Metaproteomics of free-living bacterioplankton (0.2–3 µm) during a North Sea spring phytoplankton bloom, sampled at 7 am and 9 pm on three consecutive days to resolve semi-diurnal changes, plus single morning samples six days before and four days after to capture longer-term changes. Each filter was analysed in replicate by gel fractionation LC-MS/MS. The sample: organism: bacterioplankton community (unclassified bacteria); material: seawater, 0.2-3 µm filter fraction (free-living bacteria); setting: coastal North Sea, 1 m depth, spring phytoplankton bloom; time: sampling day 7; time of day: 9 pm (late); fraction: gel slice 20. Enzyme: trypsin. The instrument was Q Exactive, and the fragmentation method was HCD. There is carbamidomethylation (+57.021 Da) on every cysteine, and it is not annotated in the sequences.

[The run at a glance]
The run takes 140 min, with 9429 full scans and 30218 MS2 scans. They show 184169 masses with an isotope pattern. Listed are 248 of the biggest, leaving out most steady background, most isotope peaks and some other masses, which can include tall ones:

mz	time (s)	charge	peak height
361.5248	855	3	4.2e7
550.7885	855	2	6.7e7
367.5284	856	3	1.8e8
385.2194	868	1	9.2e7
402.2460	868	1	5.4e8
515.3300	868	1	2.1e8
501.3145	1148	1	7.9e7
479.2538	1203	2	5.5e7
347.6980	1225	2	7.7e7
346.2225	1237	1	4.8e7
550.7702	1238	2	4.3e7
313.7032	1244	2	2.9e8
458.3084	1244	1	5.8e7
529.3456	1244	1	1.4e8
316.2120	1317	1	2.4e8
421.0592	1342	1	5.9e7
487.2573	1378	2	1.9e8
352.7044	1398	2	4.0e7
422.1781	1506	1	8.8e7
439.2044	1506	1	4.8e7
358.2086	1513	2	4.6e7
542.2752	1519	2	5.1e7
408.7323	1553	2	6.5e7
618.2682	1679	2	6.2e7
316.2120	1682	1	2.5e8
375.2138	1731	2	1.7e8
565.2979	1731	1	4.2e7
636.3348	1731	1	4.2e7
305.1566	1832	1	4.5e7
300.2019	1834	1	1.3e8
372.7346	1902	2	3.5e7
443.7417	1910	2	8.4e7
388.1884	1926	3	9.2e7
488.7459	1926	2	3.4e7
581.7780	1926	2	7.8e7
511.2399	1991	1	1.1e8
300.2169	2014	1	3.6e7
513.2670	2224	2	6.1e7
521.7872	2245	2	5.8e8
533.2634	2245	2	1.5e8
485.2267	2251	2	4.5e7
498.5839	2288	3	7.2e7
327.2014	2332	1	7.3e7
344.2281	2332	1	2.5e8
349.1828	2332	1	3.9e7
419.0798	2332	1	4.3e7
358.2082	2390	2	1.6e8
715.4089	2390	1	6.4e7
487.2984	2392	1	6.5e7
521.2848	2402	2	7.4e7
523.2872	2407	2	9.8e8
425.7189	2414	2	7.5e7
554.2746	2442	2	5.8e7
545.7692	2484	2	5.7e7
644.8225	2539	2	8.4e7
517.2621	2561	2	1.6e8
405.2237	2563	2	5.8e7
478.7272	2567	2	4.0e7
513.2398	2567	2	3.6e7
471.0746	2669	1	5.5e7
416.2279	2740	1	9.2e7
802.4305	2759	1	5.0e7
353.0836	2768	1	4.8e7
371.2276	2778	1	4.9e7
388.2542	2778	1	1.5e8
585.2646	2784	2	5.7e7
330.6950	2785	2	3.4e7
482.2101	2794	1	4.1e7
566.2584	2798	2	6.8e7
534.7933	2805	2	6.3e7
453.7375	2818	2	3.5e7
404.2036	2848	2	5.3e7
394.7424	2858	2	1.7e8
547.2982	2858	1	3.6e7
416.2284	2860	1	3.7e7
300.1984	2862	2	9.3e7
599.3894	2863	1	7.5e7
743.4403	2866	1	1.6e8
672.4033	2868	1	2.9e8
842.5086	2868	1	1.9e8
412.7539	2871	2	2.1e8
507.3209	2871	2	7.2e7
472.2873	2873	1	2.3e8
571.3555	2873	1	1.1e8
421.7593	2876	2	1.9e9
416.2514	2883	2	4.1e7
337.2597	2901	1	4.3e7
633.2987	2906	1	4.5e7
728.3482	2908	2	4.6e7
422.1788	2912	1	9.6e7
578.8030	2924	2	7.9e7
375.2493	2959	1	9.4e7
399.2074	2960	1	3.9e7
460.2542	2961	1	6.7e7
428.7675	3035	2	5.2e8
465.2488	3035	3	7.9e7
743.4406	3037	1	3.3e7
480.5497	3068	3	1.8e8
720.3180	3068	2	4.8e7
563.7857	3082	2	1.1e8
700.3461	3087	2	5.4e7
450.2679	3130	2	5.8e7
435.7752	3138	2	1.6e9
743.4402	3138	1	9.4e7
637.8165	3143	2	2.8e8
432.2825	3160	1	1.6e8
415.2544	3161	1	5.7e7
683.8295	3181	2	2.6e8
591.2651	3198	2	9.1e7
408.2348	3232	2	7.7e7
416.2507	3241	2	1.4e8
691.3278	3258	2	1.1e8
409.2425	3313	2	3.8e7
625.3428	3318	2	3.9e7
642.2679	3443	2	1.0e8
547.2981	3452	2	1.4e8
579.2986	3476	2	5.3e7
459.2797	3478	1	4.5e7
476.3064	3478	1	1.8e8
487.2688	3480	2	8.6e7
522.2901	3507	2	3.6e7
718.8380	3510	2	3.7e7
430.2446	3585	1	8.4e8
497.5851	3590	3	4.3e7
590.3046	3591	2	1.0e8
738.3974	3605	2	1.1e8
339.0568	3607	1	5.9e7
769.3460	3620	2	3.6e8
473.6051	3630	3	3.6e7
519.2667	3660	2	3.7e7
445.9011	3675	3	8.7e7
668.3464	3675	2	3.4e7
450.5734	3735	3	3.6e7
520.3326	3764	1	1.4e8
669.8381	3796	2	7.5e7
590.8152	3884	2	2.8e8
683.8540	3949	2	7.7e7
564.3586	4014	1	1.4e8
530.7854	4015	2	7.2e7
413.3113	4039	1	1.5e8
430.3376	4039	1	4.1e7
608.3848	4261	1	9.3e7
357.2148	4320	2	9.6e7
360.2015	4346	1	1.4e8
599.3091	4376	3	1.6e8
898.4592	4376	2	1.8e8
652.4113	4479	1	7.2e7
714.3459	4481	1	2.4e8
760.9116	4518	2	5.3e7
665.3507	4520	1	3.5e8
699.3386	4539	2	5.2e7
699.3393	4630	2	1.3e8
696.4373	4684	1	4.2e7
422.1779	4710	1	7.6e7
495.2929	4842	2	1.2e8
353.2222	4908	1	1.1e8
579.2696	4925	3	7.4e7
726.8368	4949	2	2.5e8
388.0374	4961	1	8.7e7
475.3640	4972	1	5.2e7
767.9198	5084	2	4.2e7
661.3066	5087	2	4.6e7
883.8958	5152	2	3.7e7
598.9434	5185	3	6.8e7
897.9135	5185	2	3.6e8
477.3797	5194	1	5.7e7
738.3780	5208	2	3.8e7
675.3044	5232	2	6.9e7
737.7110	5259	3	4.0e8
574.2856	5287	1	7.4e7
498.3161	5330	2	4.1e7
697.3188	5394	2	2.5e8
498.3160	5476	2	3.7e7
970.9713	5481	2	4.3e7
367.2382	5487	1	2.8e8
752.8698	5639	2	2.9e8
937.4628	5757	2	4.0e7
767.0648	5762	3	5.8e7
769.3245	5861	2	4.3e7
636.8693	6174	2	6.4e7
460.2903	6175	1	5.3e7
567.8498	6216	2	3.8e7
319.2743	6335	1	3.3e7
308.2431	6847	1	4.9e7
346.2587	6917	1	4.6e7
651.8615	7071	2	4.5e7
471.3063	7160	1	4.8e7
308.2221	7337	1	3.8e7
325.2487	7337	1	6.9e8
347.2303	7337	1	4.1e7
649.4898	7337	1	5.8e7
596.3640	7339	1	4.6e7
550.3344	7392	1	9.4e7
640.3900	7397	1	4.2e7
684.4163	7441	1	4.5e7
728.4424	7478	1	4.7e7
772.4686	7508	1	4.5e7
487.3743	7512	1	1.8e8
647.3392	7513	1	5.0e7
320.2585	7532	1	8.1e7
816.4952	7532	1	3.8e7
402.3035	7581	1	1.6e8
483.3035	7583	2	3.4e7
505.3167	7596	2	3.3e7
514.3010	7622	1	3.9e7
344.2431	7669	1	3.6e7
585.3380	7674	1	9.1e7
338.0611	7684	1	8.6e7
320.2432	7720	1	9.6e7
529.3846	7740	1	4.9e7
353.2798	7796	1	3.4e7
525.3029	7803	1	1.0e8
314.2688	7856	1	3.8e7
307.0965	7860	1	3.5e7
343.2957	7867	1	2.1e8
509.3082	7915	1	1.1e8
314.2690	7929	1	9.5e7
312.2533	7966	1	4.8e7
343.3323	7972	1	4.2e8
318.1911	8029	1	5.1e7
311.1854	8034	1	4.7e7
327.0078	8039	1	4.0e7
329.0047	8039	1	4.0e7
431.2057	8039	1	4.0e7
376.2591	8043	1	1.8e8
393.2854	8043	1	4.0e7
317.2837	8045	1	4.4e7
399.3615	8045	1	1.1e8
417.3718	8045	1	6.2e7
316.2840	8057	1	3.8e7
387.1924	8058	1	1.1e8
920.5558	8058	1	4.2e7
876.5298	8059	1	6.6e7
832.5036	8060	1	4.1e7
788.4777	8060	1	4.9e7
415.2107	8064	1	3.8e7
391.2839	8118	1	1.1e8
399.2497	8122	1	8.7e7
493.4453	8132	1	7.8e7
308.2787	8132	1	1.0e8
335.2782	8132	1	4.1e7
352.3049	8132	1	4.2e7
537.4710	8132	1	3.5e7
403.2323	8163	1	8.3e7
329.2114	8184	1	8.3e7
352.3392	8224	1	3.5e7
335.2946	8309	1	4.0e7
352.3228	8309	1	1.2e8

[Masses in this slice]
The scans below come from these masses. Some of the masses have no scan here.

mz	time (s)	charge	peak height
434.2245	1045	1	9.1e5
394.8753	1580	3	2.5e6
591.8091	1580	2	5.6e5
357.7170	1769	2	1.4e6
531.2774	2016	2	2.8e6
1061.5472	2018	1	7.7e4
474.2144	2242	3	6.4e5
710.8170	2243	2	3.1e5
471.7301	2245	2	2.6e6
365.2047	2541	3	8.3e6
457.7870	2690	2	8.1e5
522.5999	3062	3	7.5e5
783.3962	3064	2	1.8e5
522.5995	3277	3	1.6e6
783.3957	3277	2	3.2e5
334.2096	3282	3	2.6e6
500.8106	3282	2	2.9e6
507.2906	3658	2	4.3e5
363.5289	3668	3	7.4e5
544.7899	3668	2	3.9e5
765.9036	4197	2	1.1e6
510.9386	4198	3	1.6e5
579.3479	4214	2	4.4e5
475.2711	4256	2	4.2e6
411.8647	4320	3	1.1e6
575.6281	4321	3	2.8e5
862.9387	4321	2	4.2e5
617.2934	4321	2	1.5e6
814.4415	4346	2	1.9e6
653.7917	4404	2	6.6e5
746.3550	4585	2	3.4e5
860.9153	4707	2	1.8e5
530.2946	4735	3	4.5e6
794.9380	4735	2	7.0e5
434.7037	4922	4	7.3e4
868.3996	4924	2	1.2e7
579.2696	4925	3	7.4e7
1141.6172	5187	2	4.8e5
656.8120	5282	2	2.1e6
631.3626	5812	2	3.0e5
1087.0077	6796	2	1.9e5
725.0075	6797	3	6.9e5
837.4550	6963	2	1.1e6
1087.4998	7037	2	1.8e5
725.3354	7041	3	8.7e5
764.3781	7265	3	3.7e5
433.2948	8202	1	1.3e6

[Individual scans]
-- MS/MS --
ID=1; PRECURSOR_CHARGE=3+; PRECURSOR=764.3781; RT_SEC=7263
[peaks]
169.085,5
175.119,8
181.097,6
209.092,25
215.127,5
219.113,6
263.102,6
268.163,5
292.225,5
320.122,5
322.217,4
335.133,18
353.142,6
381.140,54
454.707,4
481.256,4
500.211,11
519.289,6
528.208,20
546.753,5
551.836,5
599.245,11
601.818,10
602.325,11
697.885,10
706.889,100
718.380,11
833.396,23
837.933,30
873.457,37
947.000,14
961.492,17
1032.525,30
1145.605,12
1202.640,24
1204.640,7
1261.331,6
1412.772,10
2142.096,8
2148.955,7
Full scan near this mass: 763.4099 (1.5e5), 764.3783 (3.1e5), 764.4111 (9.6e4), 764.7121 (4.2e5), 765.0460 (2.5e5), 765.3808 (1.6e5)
Best match: EPGDFAFDPLGLAKDEATLER
Posterior probability: 99%
Fragment ions: y1 (175.119), b2-H2O (209.092), internal FA (219.113), internal DF (263.102), internal PLG (268.163), internal GDF (320.122), b4-H2O (381.140), y8++ (481.256), b5-H2O (528.208), b6-H2O (599.245), y11++ (601.818), y11++ isotope (602.325), y13-H2O++ (697.885), y13++ (706.889), y6 (718.380), y7 (833.396), y15++ (837.933), y16++ (873.457), y17++ (947.000), y8 (961.492), y9 (1032.525), y10 (1145.605), y11 (1202.640), y13 (1412.772)

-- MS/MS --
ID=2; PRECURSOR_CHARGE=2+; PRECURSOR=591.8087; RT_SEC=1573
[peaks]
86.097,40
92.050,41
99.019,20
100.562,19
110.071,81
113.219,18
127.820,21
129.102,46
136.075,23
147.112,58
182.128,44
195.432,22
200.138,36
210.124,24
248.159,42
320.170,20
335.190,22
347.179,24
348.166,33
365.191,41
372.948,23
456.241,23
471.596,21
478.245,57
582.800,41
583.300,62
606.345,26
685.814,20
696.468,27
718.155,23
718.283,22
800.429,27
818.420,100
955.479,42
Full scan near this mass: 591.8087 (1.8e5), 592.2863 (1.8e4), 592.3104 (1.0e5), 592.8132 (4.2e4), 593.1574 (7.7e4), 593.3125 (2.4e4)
Best match: QVHPDTGISTK
Posterior probability: 99%
Fragment ions: L/I immonium (86.097), H immonium (110.071), y1-H2O (129.102), y1 (147.112), a2 (200.138), b2-H2O (210.124), y2 (248.159), y3 (335.190), b3-H2O (347.179), b3-NH3 (348.166), b3 (365.191), y9++ (478.245), precursor-H2O++ (582.800), y6 (606.345), y8 (818.420), y9 (955.479)

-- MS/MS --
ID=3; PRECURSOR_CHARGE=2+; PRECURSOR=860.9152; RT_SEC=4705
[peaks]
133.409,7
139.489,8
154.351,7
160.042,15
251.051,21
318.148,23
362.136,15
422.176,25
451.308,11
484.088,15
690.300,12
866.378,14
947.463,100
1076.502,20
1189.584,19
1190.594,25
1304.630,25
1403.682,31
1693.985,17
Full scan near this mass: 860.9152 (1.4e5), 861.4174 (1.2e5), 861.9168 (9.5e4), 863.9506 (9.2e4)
Best match: AVM[Oxidation]VDLEPTVCDSIR
Posterior probability: 90%
Fragment ions: b3 (318.148), internal M[Oxidation]VD (362.136), y8 (947.463), y9 (1076.502), y10 (1189.584), y10 isotope (1190.594), y11 (1304.630), y12 (1403.682)

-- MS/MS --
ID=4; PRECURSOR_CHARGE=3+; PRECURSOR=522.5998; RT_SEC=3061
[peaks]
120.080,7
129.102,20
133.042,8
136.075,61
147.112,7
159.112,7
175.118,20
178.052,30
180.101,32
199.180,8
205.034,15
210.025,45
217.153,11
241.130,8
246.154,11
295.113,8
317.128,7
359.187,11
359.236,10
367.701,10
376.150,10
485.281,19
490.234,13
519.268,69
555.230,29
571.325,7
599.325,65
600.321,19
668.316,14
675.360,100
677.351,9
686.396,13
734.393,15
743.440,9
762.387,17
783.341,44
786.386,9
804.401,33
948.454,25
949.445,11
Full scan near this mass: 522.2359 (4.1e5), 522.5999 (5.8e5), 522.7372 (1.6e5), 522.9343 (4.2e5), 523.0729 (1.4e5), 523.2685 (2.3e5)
Best match: TRVQNYEGVCIAR
Posterior probability: 99%
Fragment ions: C(cam) immonium (133.042), Y immonium (136.075), y1 (175.118), b2-NH3 (241.130), y2 (246.154), internal GVC (317.128), y3 (359.236), b4 (485.281), y4 (519.268), a5 (571.325), b5 (599.325), y6 (675.360), a6 (734.393), b6 (762.387), y7-H2O (786.386), y7 (804.401), b8 (948.454), y8-H2O (949.445)
Probable second peptide in the scan: LM[Oxidation]DIGCYR (2+), giving b3 (376.150), y4 (555.230), y5 (668.316), y6 (783.341)

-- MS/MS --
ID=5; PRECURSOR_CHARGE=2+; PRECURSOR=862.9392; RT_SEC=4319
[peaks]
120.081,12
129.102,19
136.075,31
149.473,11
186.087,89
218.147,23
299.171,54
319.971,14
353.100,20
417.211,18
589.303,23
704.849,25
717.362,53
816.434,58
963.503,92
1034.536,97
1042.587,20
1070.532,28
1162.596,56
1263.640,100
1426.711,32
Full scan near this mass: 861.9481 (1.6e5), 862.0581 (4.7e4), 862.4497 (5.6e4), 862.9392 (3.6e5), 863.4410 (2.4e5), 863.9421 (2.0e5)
Best match: ANLYTQAFVQNTQAR
Posterior probability: 99%
Fragment ions: F immonium (120.081), Y immonium (136.075), b2 (186.087), b3 (299.171), y5 (589.303), y12-H2O++ (704.849), y6 (717.362), y7 (816.434), y8 (963.503), y9 (1034.536), y10 (1162.596), y11 (1263.640), y12 (1426.711)

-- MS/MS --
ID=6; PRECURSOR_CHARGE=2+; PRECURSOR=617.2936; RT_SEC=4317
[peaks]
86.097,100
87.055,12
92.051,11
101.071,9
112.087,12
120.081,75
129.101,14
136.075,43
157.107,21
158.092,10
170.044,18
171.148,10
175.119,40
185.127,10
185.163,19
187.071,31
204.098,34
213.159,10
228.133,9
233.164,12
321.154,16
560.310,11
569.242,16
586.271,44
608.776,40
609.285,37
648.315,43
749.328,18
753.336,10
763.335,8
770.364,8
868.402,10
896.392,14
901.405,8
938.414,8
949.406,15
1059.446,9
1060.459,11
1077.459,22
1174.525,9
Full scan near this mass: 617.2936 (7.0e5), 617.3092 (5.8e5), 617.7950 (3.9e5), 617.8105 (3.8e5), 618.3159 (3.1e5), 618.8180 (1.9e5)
Best match: RQWDYFYR
Posterior probability: 99%
Fragment ions: Q immonium (101.071), R-NH3 immonium (112.087), F immonium (120.081), Y immonium (136.075), y1-H2O (157.107), y1-NH3 (158.092), y1 (175.119), y2-NH3 (321.154), b4-NH3 (569.242), b4 (586.271), precursor-NH3++ (608.776), y4 (648.315), b5 (749.328), y5 (763.335), a6 (868.402), b6 (896.392), y6 (949.406), b7 (1059.446), y7-NH3 (1060.459), y7 (1077.459)

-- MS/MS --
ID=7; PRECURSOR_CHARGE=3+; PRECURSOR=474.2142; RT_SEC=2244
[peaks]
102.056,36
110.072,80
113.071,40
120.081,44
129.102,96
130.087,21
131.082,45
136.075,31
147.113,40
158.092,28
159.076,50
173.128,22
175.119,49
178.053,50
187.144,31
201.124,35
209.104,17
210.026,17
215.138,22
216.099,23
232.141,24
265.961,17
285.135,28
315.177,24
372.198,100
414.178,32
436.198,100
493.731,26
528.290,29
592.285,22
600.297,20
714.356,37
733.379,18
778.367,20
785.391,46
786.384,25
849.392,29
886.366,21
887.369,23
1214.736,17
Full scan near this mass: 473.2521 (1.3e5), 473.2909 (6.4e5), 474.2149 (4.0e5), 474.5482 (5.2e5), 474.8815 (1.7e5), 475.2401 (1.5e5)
Best match: GTEFHAGEGVGM[Oxidation]GR
Posterior probability: 99%
Fragment ions: E immonium (102.056), H immonium (110.072), F immonium (120.081), a2 (131.082), y1-NH3 (158.092), b2 (159.076), y1 (175.119), y2 (232.141), y3-CH4SO (315.177), y4-CH4SO (372.198), internal EFH (414.178), y4 (436.198), y10++ (493.731), y6-CH4SO (528.290), y6 (592.285), y8-CH4SO (714.356), y9-CH4SO (785.391), y9 (849.392), b9 (886.366), b9 isotope (887.369)

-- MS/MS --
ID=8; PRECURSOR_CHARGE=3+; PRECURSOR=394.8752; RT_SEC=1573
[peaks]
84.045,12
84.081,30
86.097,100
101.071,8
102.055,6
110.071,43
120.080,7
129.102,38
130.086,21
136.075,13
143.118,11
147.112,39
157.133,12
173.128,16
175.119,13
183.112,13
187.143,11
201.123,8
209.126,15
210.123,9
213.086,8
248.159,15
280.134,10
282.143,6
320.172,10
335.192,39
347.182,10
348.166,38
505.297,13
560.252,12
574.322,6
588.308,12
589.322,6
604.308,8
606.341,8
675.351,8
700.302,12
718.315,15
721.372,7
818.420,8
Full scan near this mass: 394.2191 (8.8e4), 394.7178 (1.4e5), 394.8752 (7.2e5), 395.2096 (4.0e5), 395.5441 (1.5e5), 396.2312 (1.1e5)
Same neutral mass as scan 2, at another charge and at about the same time. Recurring here: scan 2's y1, y2, y3, y6 and y8.
Best match: QVHPDTGISTK
Posterior probability: 99%
Fragment ions: Q-NH3 immonium (84.045), K-NH3 immonium (84.081), L/I immonium (86.097), a1 (101.071), H immonium (110.071), y1-H2O (129.102), y1-NH3 (130.086), y1 (147.112), internal IS-CO (173.128), internal IS-H2O (183.112), internal IS (201.123), b2-H2O (210.123), internal PD (213.086), y2 (248.159), b5-H2O++ (280.134), y3 (335.192), b3-H2O (347.182), b3-NH3 (348.166), y5 (505.297), b5-NH3 (560.252), y6-NH3 (589.322), y6 (606.341), b7-NH3 (718.315), y7 (721.372), y8 (818.420)

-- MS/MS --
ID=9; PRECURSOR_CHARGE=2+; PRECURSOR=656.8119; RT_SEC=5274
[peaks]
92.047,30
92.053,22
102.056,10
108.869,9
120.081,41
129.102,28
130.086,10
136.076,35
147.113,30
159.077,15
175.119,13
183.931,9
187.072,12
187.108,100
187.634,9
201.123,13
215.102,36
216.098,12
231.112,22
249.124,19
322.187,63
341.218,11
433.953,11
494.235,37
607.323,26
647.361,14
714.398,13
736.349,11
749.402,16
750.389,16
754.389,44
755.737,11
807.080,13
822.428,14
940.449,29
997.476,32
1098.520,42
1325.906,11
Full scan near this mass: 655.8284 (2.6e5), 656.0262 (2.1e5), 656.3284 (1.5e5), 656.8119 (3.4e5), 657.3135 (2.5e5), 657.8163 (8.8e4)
Best match: DVTGGEFIGDFR
Posterior probability: 99%
Fragment ions: E immonium (102.056), F immonium (120.081), internal TG (159.077), y1 (175.119), internal GE (187.072), a2 (187.108), internal VT (201.123), b2 (215.102), internal TGG (216.098), y2 (322.187), y4 (494.235), y5 (607.323), y6 (754.389), y8 (940.449), y9 (997.476), y10 (1098.520)

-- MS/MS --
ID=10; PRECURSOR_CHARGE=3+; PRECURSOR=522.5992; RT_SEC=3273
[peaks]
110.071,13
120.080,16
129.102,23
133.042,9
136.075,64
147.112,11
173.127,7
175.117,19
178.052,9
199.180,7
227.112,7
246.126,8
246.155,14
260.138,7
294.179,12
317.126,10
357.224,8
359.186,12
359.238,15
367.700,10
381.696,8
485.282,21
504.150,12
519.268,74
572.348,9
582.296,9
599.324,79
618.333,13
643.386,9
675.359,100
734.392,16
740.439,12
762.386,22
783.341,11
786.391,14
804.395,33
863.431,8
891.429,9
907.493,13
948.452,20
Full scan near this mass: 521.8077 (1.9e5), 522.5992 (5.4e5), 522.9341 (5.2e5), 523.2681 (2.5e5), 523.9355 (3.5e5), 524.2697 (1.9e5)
The same precursor as scan 4, but 4 min later. Shared peaks include scan 4's b6, b8, y1, y2, y3, y4, y6 and y7.
Best match: TRVQNYEGVCIAR
Posterior probability: 99%
Fragment ions: C(cam) immonium (133.042), Y immonium (136.075), y1 (175.117), y2 (246.155), y4++ (260.138), internal GVC (317.126), b3 (357.224), y3 (359.238), b6++ (381.696), b4 (485.282), y4 (519.268), b5-NH3 (582.296), b5 (599.324), y5 (618.333), y6 (675.359), a6 (734.392), b6 (762.386), y7-H2O (786.391), y7 (804.395), a7 (863.431), b7 (891.429), b8 (948.452)

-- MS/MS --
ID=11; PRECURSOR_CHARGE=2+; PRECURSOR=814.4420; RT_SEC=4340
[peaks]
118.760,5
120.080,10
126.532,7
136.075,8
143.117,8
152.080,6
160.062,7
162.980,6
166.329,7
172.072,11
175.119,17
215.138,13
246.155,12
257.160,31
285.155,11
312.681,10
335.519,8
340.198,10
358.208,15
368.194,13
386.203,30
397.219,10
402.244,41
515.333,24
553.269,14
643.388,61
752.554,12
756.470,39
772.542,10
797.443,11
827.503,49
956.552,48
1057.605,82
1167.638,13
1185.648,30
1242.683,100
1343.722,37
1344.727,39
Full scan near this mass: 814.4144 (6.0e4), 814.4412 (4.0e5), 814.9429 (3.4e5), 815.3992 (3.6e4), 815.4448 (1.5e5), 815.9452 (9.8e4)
Best match: unknown

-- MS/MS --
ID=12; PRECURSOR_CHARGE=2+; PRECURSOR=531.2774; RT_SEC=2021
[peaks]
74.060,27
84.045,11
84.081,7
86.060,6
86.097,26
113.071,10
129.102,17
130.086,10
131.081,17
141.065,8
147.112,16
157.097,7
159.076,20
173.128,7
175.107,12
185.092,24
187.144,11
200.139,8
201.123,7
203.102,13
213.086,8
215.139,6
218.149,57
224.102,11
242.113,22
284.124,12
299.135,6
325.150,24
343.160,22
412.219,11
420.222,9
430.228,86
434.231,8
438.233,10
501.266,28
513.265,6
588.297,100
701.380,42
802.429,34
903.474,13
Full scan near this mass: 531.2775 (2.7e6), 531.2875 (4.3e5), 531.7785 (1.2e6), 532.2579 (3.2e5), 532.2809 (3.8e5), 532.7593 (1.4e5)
Best match: GTTTLSAPDAK
Posterior probability: 99%
Fragment ions: T immonium (74.060), K-NH3 immonium (84.081), L/I immonium (86.097), y1-H2O (129.102), y1-NH3 (130.086), a2 (131.081), b2-H2O (141.065), y1 (147.112), b2 (159.076), internal TT-CO (175.107), internal PD-CO (185.092), internal TL-CO (187.144), y2-H2O (200.139), y2-NH3 (201.123), internal TT (203.102), internal PD (213.086), internal TL (215.139), y2 (218.149), b3-H2O (242.113), internal APD (284.124), b4-H2O (343.160), y4-H2O (412.219), y4 (430.228), y5 (501.266), y6 (588.297), y7 (701.380), y8 (802.429), y9 (903.474)

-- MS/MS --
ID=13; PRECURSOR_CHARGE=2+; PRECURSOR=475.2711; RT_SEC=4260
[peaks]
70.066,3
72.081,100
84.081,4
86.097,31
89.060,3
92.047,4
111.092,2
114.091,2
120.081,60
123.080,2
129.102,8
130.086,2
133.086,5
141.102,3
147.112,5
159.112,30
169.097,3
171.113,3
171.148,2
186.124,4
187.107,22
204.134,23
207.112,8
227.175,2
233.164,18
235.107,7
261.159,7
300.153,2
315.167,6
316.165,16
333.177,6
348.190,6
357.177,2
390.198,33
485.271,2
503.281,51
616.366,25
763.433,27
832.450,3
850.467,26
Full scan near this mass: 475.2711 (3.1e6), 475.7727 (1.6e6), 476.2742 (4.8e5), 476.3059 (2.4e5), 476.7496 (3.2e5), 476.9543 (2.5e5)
Best match: no reliable match

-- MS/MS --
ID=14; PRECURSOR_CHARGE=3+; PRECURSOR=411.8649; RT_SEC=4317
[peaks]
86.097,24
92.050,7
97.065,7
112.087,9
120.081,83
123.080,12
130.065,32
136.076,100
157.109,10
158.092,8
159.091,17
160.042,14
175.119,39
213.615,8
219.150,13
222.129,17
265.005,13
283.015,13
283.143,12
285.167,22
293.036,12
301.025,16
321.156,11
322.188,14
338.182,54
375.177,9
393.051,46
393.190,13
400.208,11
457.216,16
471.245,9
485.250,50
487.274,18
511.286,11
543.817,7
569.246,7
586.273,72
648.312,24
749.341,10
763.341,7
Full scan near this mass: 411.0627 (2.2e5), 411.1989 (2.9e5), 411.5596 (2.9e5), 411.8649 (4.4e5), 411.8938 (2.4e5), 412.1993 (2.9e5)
The same neutral mass as scan 6, in a different charge state and at about the same time. Shared peaks include that scan's b4, b5, y1, y4 and y5.
Best match: RQWDYFYR
Posterior probability: 99%
Fragment ions: R-NH3 immonium (112.087), F immonium (120.081), Y immonium (136.076), y1-H2O (157.109), y1-NH3 (158.092), W immonium (159.091), y1 (175.119), b2 (285.167), y2-NH3 (321.156), y2 (338.182), b3 (471.245), y3 (485.250), b4-NH3 (569.246), b4 (586.273), y4 (648.312), b5 (749.341), y5 (763.341)

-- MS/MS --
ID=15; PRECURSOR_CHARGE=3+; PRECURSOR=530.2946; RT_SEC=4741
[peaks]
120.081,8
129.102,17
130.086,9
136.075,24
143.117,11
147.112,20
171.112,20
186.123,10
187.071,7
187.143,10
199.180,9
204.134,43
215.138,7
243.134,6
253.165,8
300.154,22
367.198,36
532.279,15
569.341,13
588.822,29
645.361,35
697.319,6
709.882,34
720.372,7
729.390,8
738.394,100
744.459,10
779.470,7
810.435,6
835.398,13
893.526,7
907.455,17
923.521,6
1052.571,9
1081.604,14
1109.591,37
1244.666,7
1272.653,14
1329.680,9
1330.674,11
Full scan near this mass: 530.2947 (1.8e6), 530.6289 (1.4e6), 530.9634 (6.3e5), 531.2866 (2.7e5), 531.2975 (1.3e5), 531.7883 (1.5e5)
Best match: LGELLRPLNSEYGK
Posterior probability: 99%
Fragment ions: y1-H2O (129.102), y1-NH3 (130.086), Y immonium (136.075), a2 (143.117), y1 (147.112), b2 (171.112), y2-H2O (186.123), internal GE (187.071), y2 (204.134), internal EL-CO (215.138), internal EL (243.134), b3 (300.154), y3 (367.198), y9++ (532.279), y10++ (588.822), y11++ (645.361), y6 (697.319), y12++ (709.882), y13-H2O++ (729.390), y13++ (738.394), b7 (779.470), y8 (907.455)

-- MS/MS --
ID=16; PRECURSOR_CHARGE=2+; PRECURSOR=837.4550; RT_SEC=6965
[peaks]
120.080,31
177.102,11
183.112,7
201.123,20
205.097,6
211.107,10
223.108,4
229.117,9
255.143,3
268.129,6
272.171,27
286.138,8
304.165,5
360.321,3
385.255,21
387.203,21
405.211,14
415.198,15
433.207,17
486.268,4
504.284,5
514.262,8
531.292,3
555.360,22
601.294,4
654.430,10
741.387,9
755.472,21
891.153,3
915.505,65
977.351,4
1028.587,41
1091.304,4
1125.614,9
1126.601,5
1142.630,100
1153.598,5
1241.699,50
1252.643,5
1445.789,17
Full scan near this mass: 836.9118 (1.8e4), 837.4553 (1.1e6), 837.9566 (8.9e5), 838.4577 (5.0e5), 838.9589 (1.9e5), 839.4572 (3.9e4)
Best match: EVGFVNLCTVGLLPR
Posterior probability: 50%
Other candidates: EVGFVNLCTVGLIPR (50%)
Fragment ions, taking the likeliest candidate: F immonium (120.080), internal GF-CO (177.102), a2 (201.123), internal GF (205.097), b2-H2O (211.107), b2 (229.117), y2-NH3 (255.143), b3-H2O (268.129), y2 (272.171), b3 (286.138), internal VGF (304.165), y3 (385.255), a4 (405.211), b4-H2O (415.198), b4 (433.207), b5-H2O (514.262), y5 (555.360), y6 (654.430), b7-H2O (741.387), y7 (755.472), y8 (915.505), y9 (1028.587), y10-NH3 (1125.614), y10 (1142.630), y11 (1241.699), y13 (1445.789)

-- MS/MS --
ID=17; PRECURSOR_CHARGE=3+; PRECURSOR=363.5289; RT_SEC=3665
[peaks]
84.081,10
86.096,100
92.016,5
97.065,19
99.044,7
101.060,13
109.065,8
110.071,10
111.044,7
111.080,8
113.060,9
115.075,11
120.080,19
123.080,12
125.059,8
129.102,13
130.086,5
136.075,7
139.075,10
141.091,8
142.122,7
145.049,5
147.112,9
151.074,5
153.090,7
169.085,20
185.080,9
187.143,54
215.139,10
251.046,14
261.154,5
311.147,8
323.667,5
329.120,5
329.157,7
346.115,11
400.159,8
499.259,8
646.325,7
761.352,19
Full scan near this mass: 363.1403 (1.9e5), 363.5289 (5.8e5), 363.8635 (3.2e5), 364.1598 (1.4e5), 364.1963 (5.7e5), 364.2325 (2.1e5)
Best match: LTLDFHTNK
Posterior probability: 99%
Fragment ions: K-NH3 immonium (84.081), L/I immonium (86.096), H immonium (110.071), F immonium (120.080), y1-H2O (129.102), y1-NH3 (130.086), y1 (147.112), a2 (187.143), b2 (215.139), y2 (261.154), y5++ (323.667), internal DFH (400.159), y4 (499.259), y5 (646.325), y6 (761.352)

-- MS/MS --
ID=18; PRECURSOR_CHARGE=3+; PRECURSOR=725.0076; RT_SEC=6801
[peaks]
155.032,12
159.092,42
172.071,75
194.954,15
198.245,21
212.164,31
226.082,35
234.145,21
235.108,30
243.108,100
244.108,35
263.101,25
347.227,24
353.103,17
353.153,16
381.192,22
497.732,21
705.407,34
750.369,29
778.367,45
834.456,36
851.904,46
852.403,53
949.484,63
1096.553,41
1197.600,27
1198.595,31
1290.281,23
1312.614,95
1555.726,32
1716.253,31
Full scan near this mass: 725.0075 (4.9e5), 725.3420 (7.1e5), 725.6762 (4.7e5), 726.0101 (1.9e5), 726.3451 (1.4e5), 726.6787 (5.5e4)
Best match: NGALDFGWDTFDEETKLSK
Posterior probability: 99%
Fragment ions: W immonium (159.092), b2 (172.071), b3-NH3 (226.082), y2 (234.145), internal DF-CO (235.108), b3 (243.108), internal GW (244.108), internal DF (263.101), y3 (347.227), y6 (705.407), y13++ (778.367), y7 (834.456), y14++ (851.904), y14++ isotope (852.403), y8 (949.484), y9 (1096.553), y10 (1197.600), y10 isotope (1198.595), y11 (1312.614), y13 (1555.726)

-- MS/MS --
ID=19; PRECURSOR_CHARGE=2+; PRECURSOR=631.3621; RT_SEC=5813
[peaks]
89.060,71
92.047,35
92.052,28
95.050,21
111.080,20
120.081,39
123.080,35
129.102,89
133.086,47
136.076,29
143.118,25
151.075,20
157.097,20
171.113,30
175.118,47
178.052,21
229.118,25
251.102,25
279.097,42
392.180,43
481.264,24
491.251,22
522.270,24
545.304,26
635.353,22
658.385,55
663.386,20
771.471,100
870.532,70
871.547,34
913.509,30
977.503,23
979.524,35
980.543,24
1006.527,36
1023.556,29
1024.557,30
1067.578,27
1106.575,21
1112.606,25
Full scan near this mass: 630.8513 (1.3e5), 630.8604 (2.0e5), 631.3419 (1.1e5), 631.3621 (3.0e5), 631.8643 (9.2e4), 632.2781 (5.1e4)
Best match: YDIVLIQE[Methyl]VR
Posterior probability: 85%
Other candidates: other (15%)
Fragment ions: Y immonium (136.076), y1 (175.118), a2 (251.102), b2 (279.097), b3 (392.180), b4 (491.251), y4 (545.304), y5 (658.385), y6 (771.471), y7 (870.532)

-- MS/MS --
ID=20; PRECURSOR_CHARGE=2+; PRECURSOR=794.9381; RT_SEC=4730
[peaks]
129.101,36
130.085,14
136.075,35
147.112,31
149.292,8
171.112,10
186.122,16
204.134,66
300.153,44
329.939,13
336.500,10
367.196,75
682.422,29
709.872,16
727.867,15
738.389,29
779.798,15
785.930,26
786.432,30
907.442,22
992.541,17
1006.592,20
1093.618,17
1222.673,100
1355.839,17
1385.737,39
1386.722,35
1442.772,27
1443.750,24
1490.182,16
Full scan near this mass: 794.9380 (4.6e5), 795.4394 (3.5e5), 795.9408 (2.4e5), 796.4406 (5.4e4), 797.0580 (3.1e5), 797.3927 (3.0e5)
The same neutral mass as scan 15, at another charge and at about the same time. Recurring here: that scan's b2, b3, y1, y2, y3, y8, y12++ and y13++.
Best match: LGELLRPLNSEYGK
Posterior probability: 99%
Fragment ions: y1-H2O (129.101), y1-NH3 (130.085), Y immonium (136.075), y1 (147.112), b2 (171.112), y2-H2O (186.122), y2 (204.134), b3 (300.153), y3 (367.196), b6 (682.422), y12++ (709.872), y13++ (738.389), precursor-H2O++ (785.930), precursor-NH3++ (786.432), y8 (907.442), b9 (1006.592), b10 (1093.618), b11 (1222.673), b12 (1385.737), b13 (1442.772)

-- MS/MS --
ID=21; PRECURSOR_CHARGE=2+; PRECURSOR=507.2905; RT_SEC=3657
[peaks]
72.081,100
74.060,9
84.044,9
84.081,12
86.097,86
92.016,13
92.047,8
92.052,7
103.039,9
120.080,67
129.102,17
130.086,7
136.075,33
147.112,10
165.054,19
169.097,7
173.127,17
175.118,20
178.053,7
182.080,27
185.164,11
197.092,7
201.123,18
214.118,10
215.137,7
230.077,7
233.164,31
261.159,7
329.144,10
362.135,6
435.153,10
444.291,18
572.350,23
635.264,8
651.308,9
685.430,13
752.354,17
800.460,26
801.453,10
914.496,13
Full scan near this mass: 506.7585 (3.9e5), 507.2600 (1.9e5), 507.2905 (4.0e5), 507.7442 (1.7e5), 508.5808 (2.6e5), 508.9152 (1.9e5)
Best match: VNDLQGVLR
Posterior probability: 99%
Fragment ions: V immonium (72.081), Q-NH3 immonium (84.044), L/I immonium (86.097), y1 (175.118), b2-NH3 (197.092), b2 (214.118), internal ND (230.077), b3 (329.144), y4 (444.291), y5 (572.350), y6 (685.430), y7 (800.460), y8 (914.496)

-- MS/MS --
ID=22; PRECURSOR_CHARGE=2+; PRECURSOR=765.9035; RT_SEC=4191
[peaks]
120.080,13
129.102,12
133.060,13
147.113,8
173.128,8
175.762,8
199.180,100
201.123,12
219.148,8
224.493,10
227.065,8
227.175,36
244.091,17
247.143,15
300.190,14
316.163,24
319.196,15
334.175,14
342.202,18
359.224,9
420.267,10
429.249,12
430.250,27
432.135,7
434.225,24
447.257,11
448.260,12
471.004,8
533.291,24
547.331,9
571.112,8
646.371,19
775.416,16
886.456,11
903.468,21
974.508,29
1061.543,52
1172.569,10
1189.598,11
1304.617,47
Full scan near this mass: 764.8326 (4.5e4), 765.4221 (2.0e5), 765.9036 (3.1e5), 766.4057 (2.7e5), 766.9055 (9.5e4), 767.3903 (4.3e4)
Best match: LIDQSAQEIVDTAK
Posterior probability: 99%
Fragment ions: y1-H2O (129.102), y1 (147.113), a2 (199.180), y2-NH3 (201.123), b2 (227.175), internal DQ (244.091), y3 (319.196), b3 (342.202), y4 (434.225), y5 (533.291), y6 (646.371), y7 (775.416), y8-NH3 (886.456), y8 (903.468), y9 (974.508), y10 (1061.543), y11-NH3 (1172.569), y11 (1189.598), y12 (1304.617)

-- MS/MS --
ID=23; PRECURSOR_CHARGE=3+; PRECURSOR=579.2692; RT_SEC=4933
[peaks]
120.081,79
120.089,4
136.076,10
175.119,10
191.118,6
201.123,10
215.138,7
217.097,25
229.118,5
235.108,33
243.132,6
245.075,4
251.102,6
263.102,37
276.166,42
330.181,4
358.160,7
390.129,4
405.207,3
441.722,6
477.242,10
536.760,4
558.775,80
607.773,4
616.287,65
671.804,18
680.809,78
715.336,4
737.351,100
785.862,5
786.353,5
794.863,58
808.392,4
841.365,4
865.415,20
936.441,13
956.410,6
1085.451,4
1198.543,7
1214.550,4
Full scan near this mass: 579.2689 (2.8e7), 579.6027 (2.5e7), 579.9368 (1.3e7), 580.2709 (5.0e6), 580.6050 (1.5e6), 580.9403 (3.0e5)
Best match: FDLEDYAGTYRETR
Posterior probability: 99%
Fragment ions: F immonium (120.081), Y immonium (136.076), y1 (175.119), internal DL-CO (201.123), internal LE-CO (215.138), internal DL (229.118), a2 (235.108), internal LE (243.132), internal ED (245.075), b2 (263.102), y2 (276.166), internal DLE (358.160), y3 (405.207), y7++ (441.722), y8++ (477.242), y9++ (558.775), y10-NH3++ (607.773), y10++ (616.287), y11-H2O++ (671.804), y11++ (680.809), y12++ (737.351), y13-H2O++ (785.862), y13-NH3++ (786.353), y13++ (794.863), y6-NH3 (808.392), y7-NH3 (865.415), y10-NH3 (1214.550)

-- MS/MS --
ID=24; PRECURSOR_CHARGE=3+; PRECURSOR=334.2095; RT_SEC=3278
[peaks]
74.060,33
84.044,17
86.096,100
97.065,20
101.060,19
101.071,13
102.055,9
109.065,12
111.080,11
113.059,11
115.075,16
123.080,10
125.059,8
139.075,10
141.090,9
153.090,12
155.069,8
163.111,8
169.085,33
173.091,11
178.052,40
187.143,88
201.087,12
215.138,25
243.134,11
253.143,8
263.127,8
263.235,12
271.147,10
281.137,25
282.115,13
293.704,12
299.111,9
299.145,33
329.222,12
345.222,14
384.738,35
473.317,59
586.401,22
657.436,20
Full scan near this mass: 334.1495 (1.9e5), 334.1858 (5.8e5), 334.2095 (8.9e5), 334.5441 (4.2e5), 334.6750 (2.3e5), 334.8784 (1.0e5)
Best match: TLEALGLKR
Posterior probability: 95%
Fragment ions: a1 (74.060), E-H2O immonium (84.044), L/I immonium (86.096), E immonium (102.055), internal EA-CO (173.091), a2 (187.143), internal EA (201.087), b2 (215.138), internal LE (243.134), y5++ (293.704), y6++ (329.222), y7-H2O++ (384.738), y4 (473.317), y5 (586.401), y6 (657.436)

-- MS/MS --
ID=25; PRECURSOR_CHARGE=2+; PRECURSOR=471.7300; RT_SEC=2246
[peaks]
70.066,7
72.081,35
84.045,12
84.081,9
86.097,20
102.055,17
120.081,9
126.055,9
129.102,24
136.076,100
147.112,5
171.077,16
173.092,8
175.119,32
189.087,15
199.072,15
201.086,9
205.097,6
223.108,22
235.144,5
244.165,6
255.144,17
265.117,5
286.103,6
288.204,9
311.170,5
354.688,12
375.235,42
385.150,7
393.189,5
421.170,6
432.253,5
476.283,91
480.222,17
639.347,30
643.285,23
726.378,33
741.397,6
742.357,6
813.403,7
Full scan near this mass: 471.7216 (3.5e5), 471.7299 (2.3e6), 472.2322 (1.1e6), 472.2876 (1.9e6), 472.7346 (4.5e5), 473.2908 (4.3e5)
Best match: ESSYTSLR
Posterior probability: 99%
Fragment ions: E-H2O immonium (84.045), L/I immonium (86.097), a1 (102.055), Y immonium (136.076), y1 (175.119), a2 (189.087), b2-H2O (199.072), internal YT (265.117), b3-H2O (286.103), y2 (288.204), y5-H2O++ (311.170), y6-H2O++ (354.688), y3 (375.235), y4 (476.283), y5 (639.347), y6 (726.378), y7 (813.403)

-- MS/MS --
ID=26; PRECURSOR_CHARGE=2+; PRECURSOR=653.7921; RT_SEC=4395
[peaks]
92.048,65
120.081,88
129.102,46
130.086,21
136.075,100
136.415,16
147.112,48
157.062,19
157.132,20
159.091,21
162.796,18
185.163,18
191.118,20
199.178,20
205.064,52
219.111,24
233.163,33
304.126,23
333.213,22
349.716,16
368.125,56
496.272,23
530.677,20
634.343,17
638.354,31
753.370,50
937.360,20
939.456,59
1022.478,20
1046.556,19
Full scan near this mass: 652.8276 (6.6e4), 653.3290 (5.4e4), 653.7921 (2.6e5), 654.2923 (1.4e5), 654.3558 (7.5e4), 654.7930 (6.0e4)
Best match: M[Oxidation]GYWDAAYSVK
Posterior probability: 99%
Fragment ions: y1-H2O (129.102), y1-NH3 (130.086), Y immonium (136.075), y1 (147.112), W immonium (159.091), b2 (205.064), b3-CH4SO (304.126), y3 (333.213), b3 (368.125), y4 (496.272), y6 (638.354), y7 (753.370), y8 (939.456)

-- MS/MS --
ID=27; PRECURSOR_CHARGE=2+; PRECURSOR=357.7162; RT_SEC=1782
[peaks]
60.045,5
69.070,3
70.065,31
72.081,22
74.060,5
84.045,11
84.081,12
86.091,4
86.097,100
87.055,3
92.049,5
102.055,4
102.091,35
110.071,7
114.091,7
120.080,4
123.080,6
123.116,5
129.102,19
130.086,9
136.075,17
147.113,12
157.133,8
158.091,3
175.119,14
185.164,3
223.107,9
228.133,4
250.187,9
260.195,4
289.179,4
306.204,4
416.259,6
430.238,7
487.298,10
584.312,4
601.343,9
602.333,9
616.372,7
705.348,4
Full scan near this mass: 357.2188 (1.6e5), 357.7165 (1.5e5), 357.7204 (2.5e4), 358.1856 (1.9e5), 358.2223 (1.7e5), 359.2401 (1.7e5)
Best match: unknown

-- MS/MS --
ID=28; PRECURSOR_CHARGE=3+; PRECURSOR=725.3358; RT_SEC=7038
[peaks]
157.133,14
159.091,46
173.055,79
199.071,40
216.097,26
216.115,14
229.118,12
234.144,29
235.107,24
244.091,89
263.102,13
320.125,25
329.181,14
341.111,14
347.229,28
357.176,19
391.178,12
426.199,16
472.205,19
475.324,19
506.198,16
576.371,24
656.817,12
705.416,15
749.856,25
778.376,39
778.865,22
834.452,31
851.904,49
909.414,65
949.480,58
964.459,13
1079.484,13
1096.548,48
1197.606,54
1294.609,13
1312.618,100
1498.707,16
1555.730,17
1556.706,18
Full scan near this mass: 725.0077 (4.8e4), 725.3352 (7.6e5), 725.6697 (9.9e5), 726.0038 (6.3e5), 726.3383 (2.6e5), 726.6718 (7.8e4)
Compared with scan 18, this peptide measures about 0.98 Da heavier. Shared peaks include scan 18's y7, y8, y9, y10, y11, y13, y13++ and y14++. Moved by the same mass: that scan's b2 to 173.055, b3 to 244.091.
Best match: N[Deamidated]GALDFGWDTFDEETKLSK
Posterior probability: 95%
Fragment ions: W immonium (159.091), b2 (173.055), a3 (216.097), internal LD (229.118), y2 (234.144), internal DF-CO (235.107), b3 (244.091), internal DF (263.102), internal DFG (320.125), a4 (329.181), y3 (347.229), b4 (357.176), internal FGW (391.178), b5 (472.205), y4 (475.324), y5 (576.371), y11++ (656.817), y6 (705.416), y12++ (749.856), y13++ (778.376), y7 (834.452), y14++ (851.904), y15++ (909.414), y8 (949.480), y9 (1096.548), y10 (1197.606), y11-H2O (1294.609), y11 (1312.618), y12 (1498.707), y13 (1555.730)

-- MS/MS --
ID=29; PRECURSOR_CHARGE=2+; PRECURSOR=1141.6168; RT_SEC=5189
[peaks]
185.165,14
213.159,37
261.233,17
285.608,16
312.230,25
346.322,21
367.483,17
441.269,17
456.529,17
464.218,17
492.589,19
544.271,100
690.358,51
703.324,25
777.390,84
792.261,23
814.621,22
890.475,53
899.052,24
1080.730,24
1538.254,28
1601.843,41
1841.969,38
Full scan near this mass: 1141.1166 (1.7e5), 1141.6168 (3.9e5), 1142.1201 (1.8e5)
Best match: VLVEPAAAETTTASGIIIPDNAK as its M+1 isotope
Posterior probability: 60%
Other candidates: other (40%)
Fragment ions: a2 (185.165), b2 (213.159), b3 (312.230), b4 (441.269), y5 (544.271), y16 (1601.843)

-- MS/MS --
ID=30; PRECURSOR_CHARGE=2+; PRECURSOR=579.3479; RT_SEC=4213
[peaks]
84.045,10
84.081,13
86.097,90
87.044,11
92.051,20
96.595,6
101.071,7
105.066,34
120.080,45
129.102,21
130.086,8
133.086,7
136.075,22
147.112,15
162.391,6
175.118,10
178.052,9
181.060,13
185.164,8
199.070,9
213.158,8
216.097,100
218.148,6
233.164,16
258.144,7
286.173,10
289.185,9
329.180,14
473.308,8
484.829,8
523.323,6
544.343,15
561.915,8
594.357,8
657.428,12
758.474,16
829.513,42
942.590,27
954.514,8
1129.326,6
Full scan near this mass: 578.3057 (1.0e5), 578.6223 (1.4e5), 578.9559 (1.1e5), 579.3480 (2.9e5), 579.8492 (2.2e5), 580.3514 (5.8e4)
Best match: SQIATIALAAAK
Posterior probability: 99%
Fragment ions: Q-NH3 immonium (84.045), K-NH3 immonium (84.081), L/I immonium (86.097), Q immonium (101.071), y1-H2O (129.102), y1-NH3 (130.086), y1 (147.112), b2-NH3 (199.070), b2 (216.097), y2 (218.148), internal IAT (286.173), y3 (289.185), b3 (329.180), y5 (473.308), y6 (544.343), y7 (657.428), y8 (758.474), y9 (829.513), y10 (942.590)

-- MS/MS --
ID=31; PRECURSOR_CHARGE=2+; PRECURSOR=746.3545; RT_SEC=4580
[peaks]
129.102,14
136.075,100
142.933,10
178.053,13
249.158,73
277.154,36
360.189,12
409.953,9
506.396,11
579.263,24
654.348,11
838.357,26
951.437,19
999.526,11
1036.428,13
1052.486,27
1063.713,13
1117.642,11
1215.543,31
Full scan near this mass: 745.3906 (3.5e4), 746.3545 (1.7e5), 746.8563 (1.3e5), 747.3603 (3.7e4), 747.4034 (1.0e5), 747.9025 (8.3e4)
Best match: YLYTLCVTDSEK
Posterior probability: 90%
Fragment ions: y1-H2O (129.102), Y immonium (136.075), a2 (249.158), b2 (277.154), y5 (579.263), b5 (654.348), y7 (838.357), y8 (951.437), y9 (1052.486), y10 (1215.543)

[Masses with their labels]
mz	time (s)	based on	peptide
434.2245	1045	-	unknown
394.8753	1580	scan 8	QVHPDTGISTK
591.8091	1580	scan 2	QVHPDTGISTK
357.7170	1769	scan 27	unknown
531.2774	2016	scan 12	GTTTLSAPDAK
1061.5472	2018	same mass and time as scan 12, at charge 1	GTTTLSAPDAK
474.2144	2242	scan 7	GTEFHAGEGVGM[Oxidation]GR
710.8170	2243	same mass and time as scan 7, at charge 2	GTEFHAGEGVGM[Oxidation]GR
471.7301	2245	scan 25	ESSYTSLR
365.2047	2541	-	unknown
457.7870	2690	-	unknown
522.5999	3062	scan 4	TRVQNYEGVCIAR
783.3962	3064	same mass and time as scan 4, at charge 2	TRVQNYEGVCIAR
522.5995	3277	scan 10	TRVQNYEGVCIAR
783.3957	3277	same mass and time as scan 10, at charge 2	TRVQNYEGVCIAR
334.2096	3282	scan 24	TLEALGLKR
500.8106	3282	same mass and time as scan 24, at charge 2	TLEALGLKR
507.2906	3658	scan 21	VNDLQGVLR
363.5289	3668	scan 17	LTLDFHTNK
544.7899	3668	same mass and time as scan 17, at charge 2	LTLDFHTNK
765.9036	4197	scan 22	LIDQSAQEIVDTAK
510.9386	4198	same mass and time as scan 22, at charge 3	LIDQSAQEIVDTAK
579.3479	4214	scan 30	SQIATIALAAAK
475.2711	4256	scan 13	unknown
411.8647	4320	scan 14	RQWDYFYR
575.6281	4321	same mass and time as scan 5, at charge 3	ANLYTQAFVQNTQAR
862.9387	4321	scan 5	ANLYTQAFVQNTQAR
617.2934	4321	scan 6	RQWDYFYR
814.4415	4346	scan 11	unknown
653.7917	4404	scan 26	M[Oxidation]GYWDAAYSVK
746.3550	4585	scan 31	YLYTLCVTDSEK
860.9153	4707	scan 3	AVM[Oxidation]VDLEPTVCDSIR
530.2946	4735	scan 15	LGELLRPLNSEYGK
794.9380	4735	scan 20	LGELLRPLNSEYGK
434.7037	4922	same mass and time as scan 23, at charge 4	FDLEDYAGTYRETR
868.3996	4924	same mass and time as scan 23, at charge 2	FDLEDYAGTYRETR
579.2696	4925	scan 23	FDLEDYAGTYRETR
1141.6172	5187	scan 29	VLVEPAAAETTTASGIIIPDNAK as its M+1 isotope (uncertain)
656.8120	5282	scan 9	DVTGGEFIGDFR
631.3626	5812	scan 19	YDIVLIQE[Methyl]VR
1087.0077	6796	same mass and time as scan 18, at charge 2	NGALDFGWDTFDEETKLSK
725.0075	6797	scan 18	NGALDFGWDTFDEETKLSK
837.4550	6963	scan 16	EVGFVNLCTVGLLPR (I or L uncertain)
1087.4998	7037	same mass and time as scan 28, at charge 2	N[Deamidated]GALDFGWDTFDEETKLSK
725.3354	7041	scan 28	N[Deamidated]GALDFGWDTFDEETKLSK
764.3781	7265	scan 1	EPGDFAFDPLGLAKDEATLER
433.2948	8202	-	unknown